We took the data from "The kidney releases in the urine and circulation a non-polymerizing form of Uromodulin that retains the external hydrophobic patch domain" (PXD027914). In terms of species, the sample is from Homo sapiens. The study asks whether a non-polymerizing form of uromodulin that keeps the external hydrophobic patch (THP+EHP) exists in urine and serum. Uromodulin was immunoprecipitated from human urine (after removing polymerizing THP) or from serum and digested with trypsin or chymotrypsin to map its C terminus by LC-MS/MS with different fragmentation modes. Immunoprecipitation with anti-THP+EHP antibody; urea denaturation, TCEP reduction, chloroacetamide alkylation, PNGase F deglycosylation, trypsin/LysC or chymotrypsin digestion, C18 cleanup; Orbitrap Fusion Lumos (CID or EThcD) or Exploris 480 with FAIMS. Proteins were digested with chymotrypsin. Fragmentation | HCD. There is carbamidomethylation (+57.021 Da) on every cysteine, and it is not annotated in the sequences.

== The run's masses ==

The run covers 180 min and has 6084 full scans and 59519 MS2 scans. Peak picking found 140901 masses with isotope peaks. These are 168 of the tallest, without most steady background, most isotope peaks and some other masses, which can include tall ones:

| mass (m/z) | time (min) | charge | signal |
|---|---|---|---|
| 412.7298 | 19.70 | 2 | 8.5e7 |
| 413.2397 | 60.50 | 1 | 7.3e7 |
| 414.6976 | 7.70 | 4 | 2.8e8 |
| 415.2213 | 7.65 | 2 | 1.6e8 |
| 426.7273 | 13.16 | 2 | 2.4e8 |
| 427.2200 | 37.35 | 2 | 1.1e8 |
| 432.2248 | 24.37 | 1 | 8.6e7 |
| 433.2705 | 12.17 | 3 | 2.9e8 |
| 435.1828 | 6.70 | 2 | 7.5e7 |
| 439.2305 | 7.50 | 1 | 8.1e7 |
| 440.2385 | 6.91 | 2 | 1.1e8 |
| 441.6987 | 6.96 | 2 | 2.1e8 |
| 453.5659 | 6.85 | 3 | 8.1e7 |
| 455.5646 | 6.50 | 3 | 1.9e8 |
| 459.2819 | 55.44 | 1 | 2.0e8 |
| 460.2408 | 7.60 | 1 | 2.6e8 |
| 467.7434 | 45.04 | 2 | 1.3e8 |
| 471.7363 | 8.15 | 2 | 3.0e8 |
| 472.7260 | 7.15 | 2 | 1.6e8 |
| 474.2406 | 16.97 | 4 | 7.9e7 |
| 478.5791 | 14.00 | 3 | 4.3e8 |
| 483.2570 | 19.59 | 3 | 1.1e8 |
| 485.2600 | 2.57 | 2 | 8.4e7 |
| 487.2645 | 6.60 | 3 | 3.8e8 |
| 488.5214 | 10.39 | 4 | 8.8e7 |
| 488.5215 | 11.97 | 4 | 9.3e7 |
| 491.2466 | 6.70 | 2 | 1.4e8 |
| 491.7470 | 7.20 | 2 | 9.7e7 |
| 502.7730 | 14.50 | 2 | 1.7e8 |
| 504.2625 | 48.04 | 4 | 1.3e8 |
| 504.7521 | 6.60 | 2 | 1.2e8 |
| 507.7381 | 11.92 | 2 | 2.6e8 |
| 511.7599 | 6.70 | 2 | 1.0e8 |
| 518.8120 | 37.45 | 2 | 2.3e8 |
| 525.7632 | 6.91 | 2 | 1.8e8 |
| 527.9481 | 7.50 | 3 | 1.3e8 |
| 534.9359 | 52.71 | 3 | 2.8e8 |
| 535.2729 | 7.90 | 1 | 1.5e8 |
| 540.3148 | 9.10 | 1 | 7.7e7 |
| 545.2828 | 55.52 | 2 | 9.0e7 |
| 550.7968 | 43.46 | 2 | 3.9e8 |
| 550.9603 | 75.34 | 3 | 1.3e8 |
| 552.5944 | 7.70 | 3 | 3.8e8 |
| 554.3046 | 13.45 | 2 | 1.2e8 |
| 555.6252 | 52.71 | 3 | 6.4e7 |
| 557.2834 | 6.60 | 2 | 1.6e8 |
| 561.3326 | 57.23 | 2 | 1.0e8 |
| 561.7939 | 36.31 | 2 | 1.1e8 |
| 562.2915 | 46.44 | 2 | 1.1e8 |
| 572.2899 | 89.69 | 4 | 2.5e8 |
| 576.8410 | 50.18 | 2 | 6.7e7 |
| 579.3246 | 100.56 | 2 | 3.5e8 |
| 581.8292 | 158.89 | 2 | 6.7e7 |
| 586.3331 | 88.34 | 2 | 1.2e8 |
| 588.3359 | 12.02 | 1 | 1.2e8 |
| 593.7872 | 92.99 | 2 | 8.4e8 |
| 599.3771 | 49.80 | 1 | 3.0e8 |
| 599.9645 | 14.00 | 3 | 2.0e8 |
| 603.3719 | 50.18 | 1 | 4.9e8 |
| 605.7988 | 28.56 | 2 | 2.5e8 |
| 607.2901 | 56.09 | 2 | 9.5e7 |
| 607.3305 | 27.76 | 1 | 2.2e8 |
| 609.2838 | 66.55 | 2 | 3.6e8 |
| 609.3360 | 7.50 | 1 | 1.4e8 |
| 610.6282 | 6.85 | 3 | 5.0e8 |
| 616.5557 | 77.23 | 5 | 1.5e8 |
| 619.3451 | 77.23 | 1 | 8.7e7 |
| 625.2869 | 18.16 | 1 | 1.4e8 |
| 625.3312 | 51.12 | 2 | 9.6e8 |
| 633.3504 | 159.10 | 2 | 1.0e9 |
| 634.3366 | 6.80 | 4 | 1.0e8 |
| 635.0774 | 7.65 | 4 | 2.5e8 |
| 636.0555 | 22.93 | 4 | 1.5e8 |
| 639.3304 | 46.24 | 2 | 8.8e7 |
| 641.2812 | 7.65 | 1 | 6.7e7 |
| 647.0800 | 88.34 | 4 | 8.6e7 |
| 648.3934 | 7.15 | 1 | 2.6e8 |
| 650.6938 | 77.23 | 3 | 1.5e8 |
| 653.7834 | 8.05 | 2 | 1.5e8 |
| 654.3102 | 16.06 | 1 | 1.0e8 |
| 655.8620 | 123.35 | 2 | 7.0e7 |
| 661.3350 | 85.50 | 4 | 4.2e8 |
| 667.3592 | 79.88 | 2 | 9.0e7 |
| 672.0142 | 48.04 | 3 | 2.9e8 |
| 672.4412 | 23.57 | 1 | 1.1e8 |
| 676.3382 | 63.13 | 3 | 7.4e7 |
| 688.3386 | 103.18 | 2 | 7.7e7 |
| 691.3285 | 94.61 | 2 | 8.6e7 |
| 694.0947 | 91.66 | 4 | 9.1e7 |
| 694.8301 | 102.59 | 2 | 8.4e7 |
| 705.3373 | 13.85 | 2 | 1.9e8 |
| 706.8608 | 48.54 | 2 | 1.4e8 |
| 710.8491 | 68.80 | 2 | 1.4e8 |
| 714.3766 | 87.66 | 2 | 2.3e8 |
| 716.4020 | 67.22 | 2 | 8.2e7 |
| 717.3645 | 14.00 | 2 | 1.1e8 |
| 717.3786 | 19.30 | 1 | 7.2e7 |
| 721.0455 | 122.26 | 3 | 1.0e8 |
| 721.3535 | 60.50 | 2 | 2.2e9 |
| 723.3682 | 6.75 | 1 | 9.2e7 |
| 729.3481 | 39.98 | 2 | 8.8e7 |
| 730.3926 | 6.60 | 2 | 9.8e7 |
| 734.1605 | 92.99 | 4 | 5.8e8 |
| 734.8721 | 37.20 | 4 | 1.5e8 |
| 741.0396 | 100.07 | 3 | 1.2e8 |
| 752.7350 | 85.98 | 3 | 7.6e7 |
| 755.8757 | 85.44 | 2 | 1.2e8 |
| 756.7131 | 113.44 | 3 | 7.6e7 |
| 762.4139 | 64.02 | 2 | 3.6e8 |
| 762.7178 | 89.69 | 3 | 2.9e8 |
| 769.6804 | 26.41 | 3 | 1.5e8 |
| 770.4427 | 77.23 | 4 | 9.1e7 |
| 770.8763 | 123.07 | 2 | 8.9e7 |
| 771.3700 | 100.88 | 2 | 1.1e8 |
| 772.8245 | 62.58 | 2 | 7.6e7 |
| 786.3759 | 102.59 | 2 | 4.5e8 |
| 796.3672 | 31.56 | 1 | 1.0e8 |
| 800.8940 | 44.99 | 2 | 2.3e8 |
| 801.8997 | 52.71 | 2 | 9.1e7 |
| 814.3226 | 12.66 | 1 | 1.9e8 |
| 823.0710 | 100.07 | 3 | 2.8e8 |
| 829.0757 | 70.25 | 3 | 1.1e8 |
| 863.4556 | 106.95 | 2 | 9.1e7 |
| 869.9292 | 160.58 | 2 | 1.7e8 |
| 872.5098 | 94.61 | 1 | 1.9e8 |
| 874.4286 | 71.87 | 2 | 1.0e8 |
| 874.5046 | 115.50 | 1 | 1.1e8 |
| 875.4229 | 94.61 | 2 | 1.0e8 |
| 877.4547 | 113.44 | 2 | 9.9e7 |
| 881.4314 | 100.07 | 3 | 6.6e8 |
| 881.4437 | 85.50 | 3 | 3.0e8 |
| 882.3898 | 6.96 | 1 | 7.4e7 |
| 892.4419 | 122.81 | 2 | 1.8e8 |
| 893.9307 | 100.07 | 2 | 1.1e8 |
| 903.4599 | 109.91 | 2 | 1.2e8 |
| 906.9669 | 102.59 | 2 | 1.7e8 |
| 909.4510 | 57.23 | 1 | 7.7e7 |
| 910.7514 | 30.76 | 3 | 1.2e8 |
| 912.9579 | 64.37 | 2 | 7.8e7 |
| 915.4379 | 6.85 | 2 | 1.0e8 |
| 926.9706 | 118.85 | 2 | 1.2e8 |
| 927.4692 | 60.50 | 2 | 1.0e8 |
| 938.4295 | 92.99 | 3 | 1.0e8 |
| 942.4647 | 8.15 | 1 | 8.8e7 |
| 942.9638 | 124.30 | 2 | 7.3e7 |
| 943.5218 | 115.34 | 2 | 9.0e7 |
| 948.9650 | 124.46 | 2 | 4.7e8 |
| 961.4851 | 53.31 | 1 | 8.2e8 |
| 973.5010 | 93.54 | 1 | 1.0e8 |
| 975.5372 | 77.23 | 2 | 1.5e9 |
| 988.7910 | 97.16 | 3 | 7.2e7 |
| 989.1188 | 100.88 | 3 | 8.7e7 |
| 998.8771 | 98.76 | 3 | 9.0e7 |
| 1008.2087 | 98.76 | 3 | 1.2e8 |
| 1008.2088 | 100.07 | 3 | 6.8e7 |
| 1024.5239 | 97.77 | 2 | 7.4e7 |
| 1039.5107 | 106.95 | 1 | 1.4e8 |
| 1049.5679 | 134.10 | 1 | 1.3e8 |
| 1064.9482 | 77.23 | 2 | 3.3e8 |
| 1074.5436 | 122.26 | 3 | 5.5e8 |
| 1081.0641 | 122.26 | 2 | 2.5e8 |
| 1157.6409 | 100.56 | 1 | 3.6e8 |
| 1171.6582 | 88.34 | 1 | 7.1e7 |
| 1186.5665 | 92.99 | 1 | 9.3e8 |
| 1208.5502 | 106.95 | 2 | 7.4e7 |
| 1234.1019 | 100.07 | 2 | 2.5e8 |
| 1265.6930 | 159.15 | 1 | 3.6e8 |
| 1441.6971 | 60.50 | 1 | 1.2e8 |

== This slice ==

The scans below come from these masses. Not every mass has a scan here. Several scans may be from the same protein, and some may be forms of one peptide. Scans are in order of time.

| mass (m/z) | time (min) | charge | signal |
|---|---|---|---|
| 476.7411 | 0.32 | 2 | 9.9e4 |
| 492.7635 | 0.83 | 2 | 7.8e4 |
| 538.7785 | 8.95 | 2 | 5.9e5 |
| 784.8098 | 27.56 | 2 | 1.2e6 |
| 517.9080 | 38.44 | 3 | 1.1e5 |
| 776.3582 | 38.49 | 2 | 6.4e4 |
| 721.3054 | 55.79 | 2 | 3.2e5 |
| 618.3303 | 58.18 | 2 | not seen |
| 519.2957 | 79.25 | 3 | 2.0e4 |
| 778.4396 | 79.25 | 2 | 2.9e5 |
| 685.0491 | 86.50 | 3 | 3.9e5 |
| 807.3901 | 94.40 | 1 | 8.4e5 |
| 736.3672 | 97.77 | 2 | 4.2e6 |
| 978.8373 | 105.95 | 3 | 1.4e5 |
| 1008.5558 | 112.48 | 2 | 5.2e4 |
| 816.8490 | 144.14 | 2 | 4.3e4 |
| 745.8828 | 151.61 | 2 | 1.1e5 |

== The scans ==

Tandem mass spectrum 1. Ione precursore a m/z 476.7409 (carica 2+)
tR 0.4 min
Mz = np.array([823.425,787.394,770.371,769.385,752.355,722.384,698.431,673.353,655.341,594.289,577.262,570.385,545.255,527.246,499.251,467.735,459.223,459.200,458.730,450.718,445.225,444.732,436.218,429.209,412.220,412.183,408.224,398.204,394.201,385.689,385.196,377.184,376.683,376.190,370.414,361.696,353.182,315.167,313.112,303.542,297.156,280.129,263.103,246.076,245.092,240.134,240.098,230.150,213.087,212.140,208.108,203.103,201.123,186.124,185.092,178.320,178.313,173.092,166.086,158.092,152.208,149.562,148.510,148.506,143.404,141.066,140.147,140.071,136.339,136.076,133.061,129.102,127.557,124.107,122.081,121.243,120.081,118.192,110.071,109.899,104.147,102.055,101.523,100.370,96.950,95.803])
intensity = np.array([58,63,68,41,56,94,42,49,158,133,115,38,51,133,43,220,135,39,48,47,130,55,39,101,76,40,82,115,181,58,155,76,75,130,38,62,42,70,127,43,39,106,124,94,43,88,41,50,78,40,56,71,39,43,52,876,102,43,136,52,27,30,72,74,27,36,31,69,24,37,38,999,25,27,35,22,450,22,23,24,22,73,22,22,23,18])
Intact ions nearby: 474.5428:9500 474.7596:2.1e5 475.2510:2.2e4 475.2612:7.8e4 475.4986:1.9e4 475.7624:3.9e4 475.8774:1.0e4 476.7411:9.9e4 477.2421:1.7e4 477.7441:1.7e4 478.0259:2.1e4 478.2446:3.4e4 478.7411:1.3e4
Shortlist: {"ETKGEKNF": "secure, 99%"}
From: Complement component C9 (C9, P02748)
Peak identities:
  120.081 immonium F
  467.735 prec-H2O 2+
  394.201 b7 2+
  655.341 b6-H2O
  385.196 b7-H2O 2+
  166.086 y1
  527.246 b5-H2O
  594.289 y5
  263.103 y2-NH3
  398.204 b4-H2O
  577.262 y5-NH3
  280.129 y2
  429.209 int GEKN
  722.384 y6
  408.224 y3
  213.087 b2-H2O
  412.220 y7 2+
  102.055 a1
  203.103 a2
  315.167 int KGE
  770.371 b7-NH3
  787.394 b7
  361.696 y6 2+
  823.425 y7
  385.689 b7-NH3 2+
  545.255 b5
  673.353 b6
  353.182 y6-NH3 2+
  769.385 b7-H2O
  297.156 int KGE-H2O

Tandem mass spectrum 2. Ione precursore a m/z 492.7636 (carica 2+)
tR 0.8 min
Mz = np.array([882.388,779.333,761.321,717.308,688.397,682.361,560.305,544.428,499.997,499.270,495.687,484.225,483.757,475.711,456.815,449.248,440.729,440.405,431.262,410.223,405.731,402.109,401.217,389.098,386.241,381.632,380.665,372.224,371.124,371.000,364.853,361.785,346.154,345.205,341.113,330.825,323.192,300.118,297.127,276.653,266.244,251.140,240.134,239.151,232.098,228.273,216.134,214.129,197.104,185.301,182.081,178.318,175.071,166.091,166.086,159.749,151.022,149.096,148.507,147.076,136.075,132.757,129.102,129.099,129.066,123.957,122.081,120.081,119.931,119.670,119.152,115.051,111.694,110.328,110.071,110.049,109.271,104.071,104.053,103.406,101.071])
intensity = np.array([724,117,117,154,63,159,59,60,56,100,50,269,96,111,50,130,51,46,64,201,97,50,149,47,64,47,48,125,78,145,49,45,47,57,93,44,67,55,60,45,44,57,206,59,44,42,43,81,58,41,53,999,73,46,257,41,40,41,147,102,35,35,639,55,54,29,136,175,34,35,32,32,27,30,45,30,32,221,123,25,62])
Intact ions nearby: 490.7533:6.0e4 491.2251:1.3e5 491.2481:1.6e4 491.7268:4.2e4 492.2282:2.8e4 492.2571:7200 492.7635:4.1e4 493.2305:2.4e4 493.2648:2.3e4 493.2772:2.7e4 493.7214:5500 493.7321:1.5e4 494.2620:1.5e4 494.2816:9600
Shortlist: {"SSKKEKMF": "secure, 98%"}
From: Complement component C9 (C9, P02748)
Peak identities:
  166.086 y1
  410.223 b7 2+
  120.081 immonium F
  682.361 y5
  401.217 b7-H2O 2+
  449.248 y7 2+
  104.053 immonium M
  147.076 a2
  405.731 y6 2+
  483.757 prec-H2O 2+
  175.071 b2
  431.262 b4
  386.241 int KKE
  688.397 b6
  297.127 y2
  560.305 b5
  216.134 b4 2+

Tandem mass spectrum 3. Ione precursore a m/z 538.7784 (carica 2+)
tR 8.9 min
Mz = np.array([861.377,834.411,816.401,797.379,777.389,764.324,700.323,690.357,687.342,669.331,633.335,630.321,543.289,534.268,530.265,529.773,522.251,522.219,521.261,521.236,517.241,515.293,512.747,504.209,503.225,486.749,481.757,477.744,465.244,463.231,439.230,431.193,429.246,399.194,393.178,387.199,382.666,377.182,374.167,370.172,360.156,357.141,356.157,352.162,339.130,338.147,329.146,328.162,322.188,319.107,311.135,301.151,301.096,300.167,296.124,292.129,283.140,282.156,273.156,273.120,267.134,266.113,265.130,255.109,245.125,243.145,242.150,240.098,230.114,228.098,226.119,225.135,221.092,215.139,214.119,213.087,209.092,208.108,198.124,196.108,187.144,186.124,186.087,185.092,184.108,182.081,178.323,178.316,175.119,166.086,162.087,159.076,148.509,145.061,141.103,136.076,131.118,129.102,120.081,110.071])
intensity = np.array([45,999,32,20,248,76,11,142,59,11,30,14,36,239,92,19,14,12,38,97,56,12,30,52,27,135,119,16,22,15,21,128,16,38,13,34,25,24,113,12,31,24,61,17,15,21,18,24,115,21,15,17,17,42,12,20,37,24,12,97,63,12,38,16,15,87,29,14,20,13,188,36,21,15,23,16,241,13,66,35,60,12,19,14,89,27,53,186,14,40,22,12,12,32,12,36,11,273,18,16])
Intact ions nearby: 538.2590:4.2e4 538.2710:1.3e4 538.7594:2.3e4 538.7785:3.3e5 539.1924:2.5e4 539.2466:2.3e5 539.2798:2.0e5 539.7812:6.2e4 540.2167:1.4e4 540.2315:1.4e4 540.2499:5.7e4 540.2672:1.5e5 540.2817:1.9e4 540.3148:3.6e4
Shortlist: {"NKGSGVPDRF": "secure, 99%"}
From: Immunoglobulin lambda variable 4-60 (IGLV4-60, A0A075B6I1)
Peak identities:
  834.411 y8
  777.389 y7
  534.268 y4
  226.119 b2-NH3
  690.357 y6
  481.757 y9 2+
  322.188 y2
  530.265 prec-NH3 2+
  243.145 b2
  517.241 y4-NH3
  300.167 b3
  166.086 y1
  283.140 b3-NH3
  225.135 b2-H2O
  543.289 b6
  387.199 b4
  816.401 y8-H2O
  145.061 int GS
  633.335 y5
  282.156 b3-H2O
  529.773 prec-H2O 2+
  120.081 immonium F
  301.151 int GSGV
  213.087 int PD
  185.092 int PD-CO
  186.124 int KG
  370.172 b4-NH3
  515.293 a6
  273.156 int KGS

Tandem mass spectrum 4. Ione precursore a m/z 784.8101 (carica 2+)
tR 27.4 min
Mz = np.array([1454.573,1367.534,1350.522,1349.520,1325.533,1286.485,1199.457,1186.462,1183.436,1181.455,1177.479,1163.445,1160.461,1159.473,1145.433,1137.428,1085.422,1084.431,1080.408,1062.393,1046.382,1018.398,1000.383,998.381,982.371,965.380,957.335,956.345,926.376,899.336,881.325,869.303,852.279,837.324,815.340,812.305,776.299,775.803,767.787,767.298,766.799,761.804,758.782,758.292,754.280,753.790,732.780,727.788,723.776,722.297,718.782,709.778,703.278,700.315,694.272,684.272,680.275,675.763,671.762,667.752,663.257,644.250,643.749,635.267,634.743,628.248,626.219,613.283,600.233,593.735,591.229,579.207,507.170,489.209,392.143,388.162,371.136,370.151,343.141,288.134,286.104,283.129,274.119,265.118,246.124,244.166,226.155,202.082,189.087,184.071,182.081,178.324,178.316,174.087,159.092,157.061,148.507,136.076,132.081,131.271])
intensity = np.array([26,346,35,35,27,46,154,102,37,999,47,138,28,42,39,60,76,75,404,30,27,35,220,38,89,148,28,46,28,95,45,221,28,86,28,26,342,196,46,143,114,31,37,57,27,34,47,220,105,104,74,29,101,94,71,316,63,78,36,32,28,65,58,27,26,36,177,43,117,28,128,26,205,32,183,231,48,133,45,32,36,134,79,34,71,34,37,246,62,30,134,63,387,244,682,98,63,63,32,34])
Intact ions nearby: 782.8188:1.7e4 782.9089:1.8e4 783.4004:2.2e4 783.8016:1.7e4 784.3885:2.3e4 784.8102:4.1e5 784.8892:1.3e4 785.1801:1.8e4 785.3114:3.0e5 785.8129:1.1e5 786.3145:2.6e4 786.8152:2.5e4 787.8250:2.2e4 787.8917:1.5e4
Shortlist: {"NSWTDQDSKDSTY and a sodium ion in place of a proton (+21.982 Da), position not fixed by the fragments": "probable, 90%"}
Peak identities:
  1181.455 y10
  159.092 immonium W
  1080.408 y9
  1367.534 y11
  776.299 prec-NH3 2+
  684.272 y11 2+
  202.082 b2
  174.087 a2
  388.162 b3
  869.303 b7
  727.788 y12 2+
  775.803 prec-H2O 2+
  626.219 b5
  1199.457 b10
  1163.445 y10-H2O
  182.081 y1
  283.129 y2
  370.151 b3-H2O
  591.229 y10 2+
  600.233 b10 2+
  700.315 y6
  274.119 int SW
  675.763 y11-NH3 2+
  1084.431 b9
  718.782 y12-H2O 2+
  246.124 int SW-CO
  694.272 b12 2+
  644.250 b11 2+ 13C
  136.076 immonium Y
  189.087 int ST
  643.749 b11 2+
  371.136 b3-NH3
  956.345 b8
  1286.485 b11
  613.283 y5
  1350.522 y11-NH3
  1349.520 y11-H2O
  265.118 y2-H2O
  489.209 b4
  288.134 int WT
  184.071 b2-H2O
  1062.393 y9-H2O
  926.376 y8-NH3
  815.340 y7
  852.279 b7-NH3
  754.280 b6
  1454.573 y12
  634.743 b11-H2O 2+

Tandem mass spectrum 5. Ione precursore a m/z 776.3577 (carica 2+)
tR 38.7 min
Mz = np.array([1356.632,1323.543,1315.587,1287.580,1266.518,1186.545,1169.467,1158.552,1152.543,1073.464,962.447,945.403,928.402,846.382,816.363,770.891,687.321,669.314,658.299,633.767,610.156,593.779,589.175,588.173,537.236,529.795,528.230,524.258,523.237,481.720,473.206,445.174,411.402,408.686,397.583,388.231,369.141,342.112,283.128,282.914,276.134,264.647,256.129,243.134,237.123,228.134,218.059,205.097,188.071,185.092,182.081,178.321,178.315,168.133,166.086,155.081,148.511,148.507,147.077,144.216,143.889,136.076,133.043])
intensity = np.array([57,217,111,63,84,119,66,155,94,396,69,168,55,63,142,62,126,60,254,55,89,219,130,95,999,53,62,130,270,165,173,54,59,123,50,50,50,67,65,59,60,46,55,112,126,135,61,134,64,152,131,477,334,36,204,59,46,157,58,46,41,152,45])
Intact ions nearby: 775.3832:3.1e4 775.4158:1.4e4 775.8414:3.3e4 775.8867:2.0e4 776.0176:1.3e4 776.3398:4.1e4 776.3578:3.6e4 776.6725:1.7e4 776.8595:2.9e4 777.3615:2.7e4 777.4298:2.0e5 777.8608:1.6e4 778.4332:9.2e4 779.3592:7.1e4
Shortlist: {"RTEHYEEQIEAF": "secure, 99%"}
From: Complement component C9 (C9, P02748)
Peak identities:
  537.236 b8 2+
  1073.464 b8
  658.299 b10 2+
  593.779 b9 2+
  166.086 y1
  473.206 b7 2+
  945.403 b7
  1158.552 a9
  136.076 immonium Y
  816.363 b6
  524.258 b4
  687.321 b5
  237.123 y2
  408.686 b6 2+
  1186.545 b9
  243.134 int IE
  1315.587 b10
  528.230 b8-H2O 2+
  669.314 b5-H2O

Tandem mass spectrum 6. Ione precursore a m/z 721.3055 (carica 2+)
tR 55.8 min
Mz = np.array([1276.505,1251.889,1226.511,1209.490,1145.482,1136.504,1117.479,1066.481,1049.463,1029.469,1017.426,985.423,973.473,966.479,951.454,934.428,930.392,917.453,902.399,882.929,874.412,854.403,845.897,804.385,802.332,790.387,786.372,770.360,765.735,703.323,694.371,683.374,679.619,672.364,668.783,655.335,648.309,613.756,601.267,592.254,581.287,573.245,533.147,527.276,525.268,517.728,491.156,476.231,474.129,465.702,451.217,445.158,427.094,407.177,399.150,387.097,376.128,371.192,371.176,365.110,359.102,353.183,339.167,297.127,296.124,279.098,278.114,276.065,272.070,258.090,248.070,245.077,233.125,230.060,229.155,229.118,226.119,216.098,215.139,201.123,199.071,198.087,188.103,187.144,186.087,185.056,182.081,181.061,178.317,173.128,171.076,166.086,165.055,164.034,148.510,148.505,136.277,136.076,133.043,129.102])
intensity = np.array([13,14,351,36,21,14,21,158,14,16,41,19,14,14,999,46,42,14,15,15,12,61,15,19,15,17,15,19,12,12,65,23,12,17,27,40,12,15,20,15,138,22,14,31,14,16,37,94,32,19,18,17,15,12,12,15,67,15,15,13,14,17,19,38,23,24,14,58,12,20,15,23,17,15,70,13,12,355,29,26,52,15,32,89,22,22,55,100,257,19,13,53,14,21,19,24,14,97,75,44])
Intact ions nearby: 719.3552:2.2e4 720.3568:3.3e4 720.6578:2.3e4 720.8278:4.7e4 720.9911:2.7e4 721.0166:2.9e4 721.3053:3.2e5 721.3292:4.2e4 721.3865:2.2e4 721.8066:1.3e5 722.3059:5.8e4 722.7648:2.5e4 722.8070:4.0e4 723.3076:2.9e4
Shortlist: {"SQCDPCLRQMF": "secure, 99%"}
From: Complement component C9 (C9, P02748)
Peak identities:
  951.454 y7
  216.098 b2
  1226.511 y9
  1066.481 y8
  581.287 y4
  476.231 y7 2+
  133.043 immonium C(cam)
  376.128 b3
  694.371 y5
  854.403 y6
  276.065 int CD
  166.086 y1
  199.071 b2-NH3
  934.428 y7-NH3
  1017.426 b8
  655.335 int PCLRQ
  297.127 y2
  491.156 b4
  1209.490 y9-NH3
  474.129 b4-NH3
  188.103 a2
  527.276 int PCLR
  668.783 y10-H2O 2+
  573.245 b9 2+
  1145.482 b9
  258.090 int PC
  786.372 int PCLRQM
  371.176 int PCL
  613.756 y9 2+
  198.087 b2-H2O
  248.070 int CD-CO
  359.102 b3-NH3
  533.147 int CDPC
  1049.463 y8-NH3
  407.177 y3-H2O

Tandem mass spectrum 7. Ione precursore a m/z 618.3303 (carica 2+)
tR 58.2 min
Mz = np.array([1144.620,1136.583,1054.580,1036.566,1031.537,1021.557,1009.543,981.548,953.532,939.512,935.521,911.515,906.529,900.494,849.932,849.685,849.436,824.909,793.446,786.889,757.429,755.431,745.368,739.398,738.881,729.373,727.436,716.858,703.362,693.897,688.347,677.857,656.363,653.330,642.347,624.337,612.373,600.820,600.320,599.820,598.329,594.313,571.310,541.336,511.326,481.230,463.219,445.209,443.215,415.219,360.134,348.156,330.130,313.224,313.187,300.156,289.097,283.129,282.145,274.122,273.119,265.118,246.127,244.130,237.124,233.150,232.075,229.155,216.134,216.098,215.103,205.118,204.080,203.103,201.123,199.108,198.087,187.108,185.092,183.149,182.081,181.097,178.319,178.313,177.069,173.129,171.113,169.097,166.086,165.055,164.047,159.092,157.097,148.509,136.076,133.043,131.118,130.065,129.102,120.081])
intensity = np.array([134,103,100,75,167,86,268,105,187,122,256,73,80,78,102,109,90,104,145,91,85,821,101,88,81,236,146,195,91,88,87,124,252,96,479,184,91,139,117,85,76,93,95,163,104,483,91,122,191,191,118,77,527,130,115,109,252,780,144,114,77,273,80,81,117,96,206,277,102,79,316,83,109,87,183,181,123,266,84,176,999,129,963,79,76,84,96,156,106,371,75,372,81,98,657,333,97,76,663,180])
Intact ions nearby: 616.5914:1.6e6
Shortlist: {"VDDIKALPTTY": "secure, 99%"}
From: Complement component C9 (C9, P02748)
Peak identities:
  182.081 y1
  755.431 b7
  283.129 y2
  136.076 immonium Y
  330.130 b3
  481.230 y4
  642.347 b6
  215.103 b2
  265.118 y2-H2O
  187.108 a2
  935.521 b9-H2O
  415.219 a4
  443.215 b4
  953.532 b9
  624.337 b6-H2O
  727.436 a7
  793.446 y7
  282.145 int PTT-H2O
  313.224 int IKA
  300.156 int PTT
  1136.583 y10
  1054.580 b10
  571.310 b5
  594.313 y5
  463.219 y4-H2O
  1021.557 y9
  906.529 y8
  1036.566 b10-H2O

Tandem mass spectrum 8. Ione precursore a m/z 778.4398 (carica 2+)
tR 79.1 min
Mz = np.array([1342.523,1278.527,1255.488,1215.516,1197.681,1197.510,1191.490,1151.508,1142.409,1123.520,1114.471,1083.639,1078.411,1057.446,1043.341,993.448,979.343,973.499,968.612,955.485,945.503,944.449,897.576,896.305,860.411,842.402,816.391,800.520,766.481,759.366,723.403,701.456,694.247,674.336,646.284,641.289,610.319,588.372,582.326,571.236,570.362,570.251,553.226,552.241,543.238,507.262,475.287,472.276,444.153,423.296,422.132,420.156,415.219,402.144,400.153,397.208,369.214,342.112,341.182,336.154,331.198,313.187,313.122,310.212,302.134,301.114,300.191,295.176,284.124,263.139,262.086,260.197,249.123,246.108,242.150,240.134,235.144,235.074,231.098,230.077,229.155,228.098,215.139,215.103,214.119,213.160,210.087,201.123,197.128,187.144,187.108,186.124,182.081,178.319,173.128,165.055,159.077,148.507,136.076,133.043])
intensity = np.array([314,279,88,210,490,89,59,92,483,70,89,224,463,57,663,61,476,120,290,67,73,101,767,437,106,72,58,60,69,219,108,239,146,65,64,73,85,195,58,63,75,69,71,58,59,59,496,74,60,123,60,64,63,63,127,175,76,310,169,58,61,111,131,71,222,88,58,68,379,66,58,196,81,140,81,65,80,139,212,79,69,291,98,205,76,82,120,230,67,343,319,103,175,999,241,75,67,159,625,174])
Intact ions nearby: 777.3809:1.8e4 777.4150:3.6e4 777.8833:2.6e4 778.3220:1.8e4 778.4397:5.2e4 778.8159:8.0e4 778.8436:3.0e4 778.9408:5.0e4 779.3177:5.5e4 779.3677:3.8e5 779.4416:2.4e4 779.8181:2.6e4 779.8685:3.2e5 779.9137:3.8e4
Shortlist: {"ASSINDAPVLISQKL": "secure, 99%"}
From: Complement component C9 (C9, P02748)
Peak identities:
  897.576 y8
  475.287 y4
  1197.681 y11
  284.124 int DAP
  228.098 b3-H2O
  968.612 y9
  701.456 y6
  1083.639 y10
  260.197 y2
  588.372 y5
  341.182 b4-H2O
  246.108 b3
  423.296 int PVLI
  301.114 int NDA
  570.362 y5-H2O
  641.289 b7-H2O
  310.212 int PVL
  570.251 b6-H2O
  159.077 b2
  571.236 b6-NH3
  800.520 y7
Probably mixed in: TIKESDWLGQSM(+15.99)F, charge 2, m/z 779.37; its peaks: b2 215.139, y2 313.122, y3 400.153, b4 472.276, b6 674.336, b7 860.411, b8 973.499

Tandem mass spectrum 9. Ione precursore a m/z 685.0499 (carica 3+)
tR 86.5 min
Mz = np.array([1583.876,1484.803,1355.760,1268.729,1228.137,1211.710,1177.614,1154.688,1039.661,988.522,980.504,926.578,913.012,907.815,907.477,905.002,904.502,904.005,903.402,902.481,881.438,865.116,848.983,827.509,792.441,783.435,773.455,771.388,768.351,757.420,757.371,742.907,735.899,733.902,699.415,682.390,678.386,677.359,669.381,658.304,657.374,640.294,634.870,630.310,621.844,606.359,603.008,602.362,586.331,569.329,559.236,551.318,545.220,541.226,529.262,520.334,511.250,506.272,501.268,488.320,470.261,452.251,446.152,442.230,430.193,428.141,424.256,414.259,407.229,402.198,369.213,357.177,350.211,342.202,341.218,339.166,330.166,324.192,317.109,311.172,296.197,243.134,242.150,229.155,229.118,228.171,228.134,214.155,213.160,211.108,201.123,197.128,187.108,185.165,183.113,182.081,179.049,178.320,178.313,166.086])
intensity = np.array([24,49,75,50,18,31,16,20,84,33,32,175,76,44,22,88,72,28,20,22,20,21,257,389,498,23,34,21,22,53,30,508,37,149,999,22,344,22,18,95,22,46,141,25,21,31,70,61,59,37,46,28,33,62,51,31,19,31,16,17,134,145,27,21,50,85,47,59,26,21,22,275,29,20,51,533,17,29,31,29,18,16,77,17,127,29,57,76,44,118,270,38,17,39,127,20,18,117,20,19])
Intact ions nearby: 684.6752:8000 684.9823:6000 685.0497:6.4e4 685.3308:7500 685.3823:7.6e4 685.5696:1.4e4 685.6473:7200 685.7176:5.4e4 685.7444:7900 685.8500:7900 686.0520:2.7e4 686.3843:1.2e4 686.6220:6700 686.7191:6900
Shortlist: unassigned

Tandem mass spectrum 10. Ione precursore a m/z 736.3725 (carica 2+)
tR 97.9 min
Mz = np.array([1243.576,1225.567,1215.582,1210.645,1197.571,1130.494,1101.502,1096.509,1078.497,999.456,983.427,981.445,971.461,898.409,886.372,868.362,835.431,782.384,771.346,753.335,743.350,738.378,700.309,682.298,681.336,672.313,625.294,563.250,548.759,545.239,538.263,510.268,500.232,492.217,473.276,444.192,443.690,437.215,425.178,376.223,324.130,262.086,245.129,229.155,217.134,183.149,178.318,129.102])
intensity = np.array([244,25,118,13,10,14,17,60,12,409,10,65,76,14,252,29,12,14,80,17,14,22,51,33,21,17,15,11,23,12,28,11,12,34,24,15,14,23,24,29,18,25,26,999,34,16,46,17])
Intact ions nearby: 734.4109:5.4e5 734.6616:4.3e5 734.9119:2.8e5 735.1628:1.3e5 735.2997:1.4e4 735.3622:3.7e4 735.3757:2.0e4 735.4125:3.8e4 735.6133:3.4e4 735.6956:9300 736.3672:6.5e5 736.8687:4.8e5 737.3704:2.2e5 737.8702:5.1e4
Shortlist: {"TCTVTHADLPFPL": "probable, 90%"}
Peak identities:
  229.155 y2
  999.456 b9
  886.372 b8
  1243.576 b11
  1215.582 a11
  771.346 b7
  971.461 a9
  981.445 b9-H2O
  1096.509 b10
  700.309 b6
  217.134 int PF-CO
  682.298 b6-H2O
  376.223 y3
  868.362 b8-H2O
  245.129 int PF
  262.086 b2
  1225.567 b11-H2O
  473.276 y4
  425.178 int THAD
  437.215 int HADL
  548.759 b10 2+
  324.130 int HAD
  672.313 a6
  753.335 b7-H2O
  444.192 b4-H2O
  443.690 b8 2+
  743.350 a7
  1210.645 y11
  545.239 b5-H2O
  1078.497 b10-H2O
  500.232 b9 2+
  563.250 b5

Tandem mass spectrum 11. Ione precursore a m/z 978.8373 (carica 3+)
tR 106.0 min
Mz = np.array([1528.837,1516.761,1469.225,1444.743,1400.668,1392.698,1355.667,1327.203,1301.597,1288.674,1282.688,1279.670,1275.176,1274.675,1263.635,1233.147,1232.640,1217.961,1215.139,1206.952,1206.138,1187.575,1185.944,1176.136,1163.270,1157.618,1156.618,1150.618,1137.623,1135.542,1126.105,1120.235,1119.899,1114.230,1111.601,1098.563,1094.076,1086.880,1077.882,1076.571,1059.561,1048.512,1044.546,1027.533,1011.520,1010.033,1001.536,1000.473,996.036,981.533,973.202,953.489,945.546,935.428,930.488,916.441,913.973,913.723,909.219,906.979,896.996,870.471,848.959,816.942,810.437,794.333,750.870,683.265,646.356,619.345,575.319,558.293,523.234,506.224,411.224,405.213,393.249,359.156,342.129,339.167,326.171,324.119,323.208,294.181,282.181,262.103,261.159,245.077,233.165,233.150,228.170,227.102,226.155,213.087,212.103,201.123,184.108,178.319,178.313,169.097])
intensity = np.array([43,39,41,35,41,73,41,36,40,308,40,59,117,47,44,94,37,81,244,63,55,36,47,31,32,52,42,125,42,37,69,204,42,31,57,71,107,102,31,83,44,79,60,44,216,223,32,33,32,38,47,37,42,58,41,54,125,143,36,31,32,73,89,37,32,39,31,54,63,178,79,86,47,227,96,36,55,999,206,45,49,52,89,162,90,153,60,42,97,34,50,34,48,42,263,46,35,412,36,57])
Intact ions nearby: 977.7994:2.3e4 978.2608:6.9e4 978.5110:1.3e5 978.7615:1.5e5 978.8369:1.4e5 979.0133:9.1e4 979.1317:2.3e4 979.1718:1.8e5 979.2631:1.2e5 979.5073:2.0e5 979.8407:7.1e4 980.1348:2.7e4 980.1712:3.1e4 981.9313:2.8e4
Shortlist: {"KFEGIACEISKQKISEGLPALEFPNE": "secure, 99%"}
From: Complement component C9 (C9, P02748)
Peak identities:
  359.156 y3
  1288.674 b23 2+
  212.103 int PN
  1215.139 b22 2+
  506.224 y4
  1010.033 b18 2+
  1011.520 y9-H2O
  342.129 y3-NH3
  262.103 y2
  1150.618 b21 2+
  1094.076 b20 2+
  411.224 int PALE
  282.181 int LPA
  558.293 b5-NH3
  1048.512 b9
  575.319 b5
  646.356 b6
  1279.670 b23-H2O 2+
  935.428 b8
  169.097 int PA
  1206.138 b22-H2O 2+
  916.441 y8
  201.123 int IS
  1263.635 b11
  245.077 y2-NH3
  953.489 b17 2+
  816.942 b14 2+
  1135.542 b10
  405.213 b3
  184.108 int PN-CO

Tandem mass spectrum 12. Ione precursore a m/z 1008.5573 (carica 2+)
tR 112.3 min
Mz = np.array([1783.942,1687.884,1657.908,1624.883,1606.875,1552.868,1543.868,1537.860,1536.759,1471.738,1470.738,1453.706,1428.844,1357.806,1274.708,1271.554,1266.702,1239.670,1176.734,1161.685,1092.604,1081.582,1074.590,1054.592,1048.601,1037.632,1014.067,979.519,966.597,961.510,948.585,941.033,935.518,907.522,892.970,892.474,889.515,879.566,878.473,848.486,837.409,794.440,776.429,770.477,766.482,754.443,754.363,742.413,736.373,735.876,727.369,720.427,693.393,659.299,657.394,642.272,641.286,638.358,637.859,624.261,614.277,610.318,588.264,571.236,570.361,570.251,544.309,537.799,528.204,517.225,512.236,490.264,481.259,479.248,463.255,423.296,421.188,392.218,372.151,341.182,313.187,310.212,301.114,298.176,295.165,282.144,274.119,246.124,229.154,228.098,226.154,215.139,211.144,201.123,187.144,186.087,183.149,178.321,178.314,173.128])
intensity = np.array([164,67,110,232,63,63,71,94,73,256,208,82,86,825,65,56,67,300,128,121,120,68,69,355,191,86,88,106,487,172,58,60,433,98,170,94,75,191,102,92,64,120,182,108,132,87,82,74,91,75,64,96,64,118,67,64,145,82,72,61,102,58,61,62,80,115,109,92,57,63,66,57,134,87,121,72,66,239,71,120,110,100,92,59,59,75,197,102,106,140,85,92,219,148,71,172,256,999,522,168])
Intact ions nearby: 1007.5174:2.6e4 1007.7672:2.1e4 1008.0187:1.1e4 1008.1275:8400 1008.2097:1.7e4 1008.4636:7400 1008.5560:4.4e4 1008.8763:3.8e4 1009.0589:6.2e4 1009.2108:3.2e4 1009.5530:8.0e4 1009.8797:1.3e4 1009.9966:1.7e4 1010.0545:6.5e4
Against scan 8, the neutral mass is about 460.24 Da heavier. Moved by the same mass: scan 8's y2 to 720.427 (y6 here), y4 to 935.518 (y8 here), y5 to 1048.601 (y9 here), y6 to 1161.685 (y10 here), y8 to 1357.806 (y12 here).
Shortlist: {"ASSINDAPVLISQKLSPIY": "secure, 99%"}
From: Complement component C9 (C9, P02748)
Peak identities:
  1357.806 y12
  935.518 y8
  392.218 y3
  1624.883 b16
  1048.601 y9
  641.286 b7-H2O
  228.098 b3-H2O
  1161.685 y10
  341.182 b4-H2O
  659.299 b7
  570.251 b6-H2O
  1657.908 y15
  310.212 int PVL
  720.427 y6
  1537.860 b15
  848.486 y7
  301.114 int NDA
  479.248 y4
  1428.844 y13
  423.296 int PVLI
  1543.868 y14
  1081.582 b11
  642.272 b7-NH3
  837.409 b9-H2O
  1606.875 b16-H2O
  571.236 b6-NH3
  588.264 b6
  295.165 y2
  298.176 int LSP

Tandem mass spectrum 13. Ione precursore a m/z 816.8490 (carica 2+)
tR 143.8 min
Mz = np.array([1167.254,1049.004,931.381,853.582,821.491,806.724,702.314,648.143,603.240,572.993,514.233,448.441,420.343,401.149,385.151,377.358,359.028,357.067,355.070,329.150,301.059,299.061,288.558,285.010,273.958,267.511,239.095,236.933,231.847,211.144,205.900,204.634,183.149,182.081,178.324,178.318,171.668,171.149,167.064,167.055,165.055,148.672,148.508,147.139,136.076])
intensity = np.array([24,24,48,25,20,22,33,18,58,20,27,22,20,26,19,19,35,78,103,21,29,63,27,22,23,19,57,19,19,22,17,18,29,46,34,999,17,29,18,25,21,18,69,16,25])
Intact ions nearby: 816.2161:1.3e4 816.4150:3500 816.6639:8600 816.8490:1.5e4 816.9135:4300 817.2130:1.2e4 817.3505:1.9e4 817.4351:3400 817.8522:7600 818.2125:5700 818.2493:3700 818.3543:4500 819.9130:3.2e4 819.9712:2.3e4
Shortlist: {"GMDPLSTPFDNEFY": "probable, 90%"}
From: Complement component C9 (C9, P02748)
Peak identities:
  931.381 y7
  182.081 y1
  702.314 b7
  514.233 b5
  401.149 b4
  136.076 immonium Y
  329.150 y2

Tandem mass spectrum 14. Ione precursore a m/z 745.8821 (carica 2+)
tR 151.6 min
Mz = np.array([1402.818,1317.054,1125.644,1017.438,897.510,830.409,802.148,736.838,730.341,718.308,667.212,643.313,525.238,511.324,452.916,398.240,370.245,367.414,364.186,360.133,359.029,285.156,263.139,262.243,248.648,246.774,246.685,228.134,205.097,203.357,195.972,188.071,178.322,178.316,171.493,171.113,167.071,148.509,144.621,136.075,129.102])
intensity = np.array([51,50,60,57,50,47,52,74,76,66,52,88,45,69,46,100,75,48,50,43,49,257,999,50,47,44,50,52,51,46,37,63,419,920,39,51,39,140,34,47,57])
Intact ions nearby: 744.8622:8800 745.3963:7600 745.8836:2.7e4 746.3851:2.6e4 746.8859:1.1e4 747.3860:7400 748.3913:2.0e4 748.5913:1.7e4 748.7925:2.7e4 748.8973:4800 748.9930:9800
Shortlist: {"GINILGM(+15.99)DPLSTPF": "secure, 99%"}
From: Complement component C9 (C9, P02748)
Peak identities:
  263.139 y2
  285.156 b3
  398.240 b4
  370.245 a4
  511.324 b5
  171.113 b2
  364.186 y3
  830.409 b8

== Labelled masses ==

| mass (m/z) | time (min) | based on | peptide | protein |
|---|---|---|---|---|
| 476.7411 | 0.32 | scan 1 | ETKGEKNF | C9 |
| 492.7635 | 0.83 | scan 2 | SSKKEKMF | C9 |
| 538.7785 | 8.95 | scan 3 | NKGSGVPDRF | IGLV4-60 |
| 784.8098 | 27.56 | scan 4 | NSWTDQDSKDSTY, carrying a sodium ion in place of a proton (+21.982 Da) at an undetermined site | - |
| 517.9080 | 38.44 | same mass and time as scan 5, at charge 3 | RTEHYEEQIEAF | C9 |
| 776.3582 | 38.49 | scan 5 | RTEHYEEQIEAF | C9 |
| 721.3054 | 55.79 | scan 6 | SQCDPCLRQMF | C9 |
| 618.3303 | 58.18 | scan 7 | VDDIKALPTTY | C9 |
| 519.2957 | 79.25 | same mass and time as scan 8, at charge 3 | ASSINDAPVLISQKL | C9 |
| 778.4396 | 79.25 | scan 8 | ASSINDAPVLISQKL | C9 |
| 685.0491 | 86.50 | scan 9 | unassigned | - |
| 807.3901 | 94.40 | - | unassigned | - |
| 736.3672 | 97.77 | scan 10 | TCTVTHADLPFPL | - |
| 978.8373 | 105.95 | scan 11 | KFEGIACEISKQKISEGLPALEFPNE | C9 |
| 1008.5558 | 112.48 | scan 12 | ASSINDAPVLISQKLSPIY | C9 |
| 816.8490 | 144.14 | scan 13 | GMDPLSTPFDNEFY | C9 |
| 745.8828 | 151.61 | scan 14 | GINILGM(+15.99)DPLSTPF | C9 |

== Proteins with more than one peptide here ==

- Scans 1, 2, 5, 6, 7, 8, 11, 12, 13 and 14: 10 peptides of Complement component C9 (C9, P02748). These scans cover residues 52-62, 159-177, 205-224, 287-294, 320-330, 459-477 and 533-558 of its 559 residues.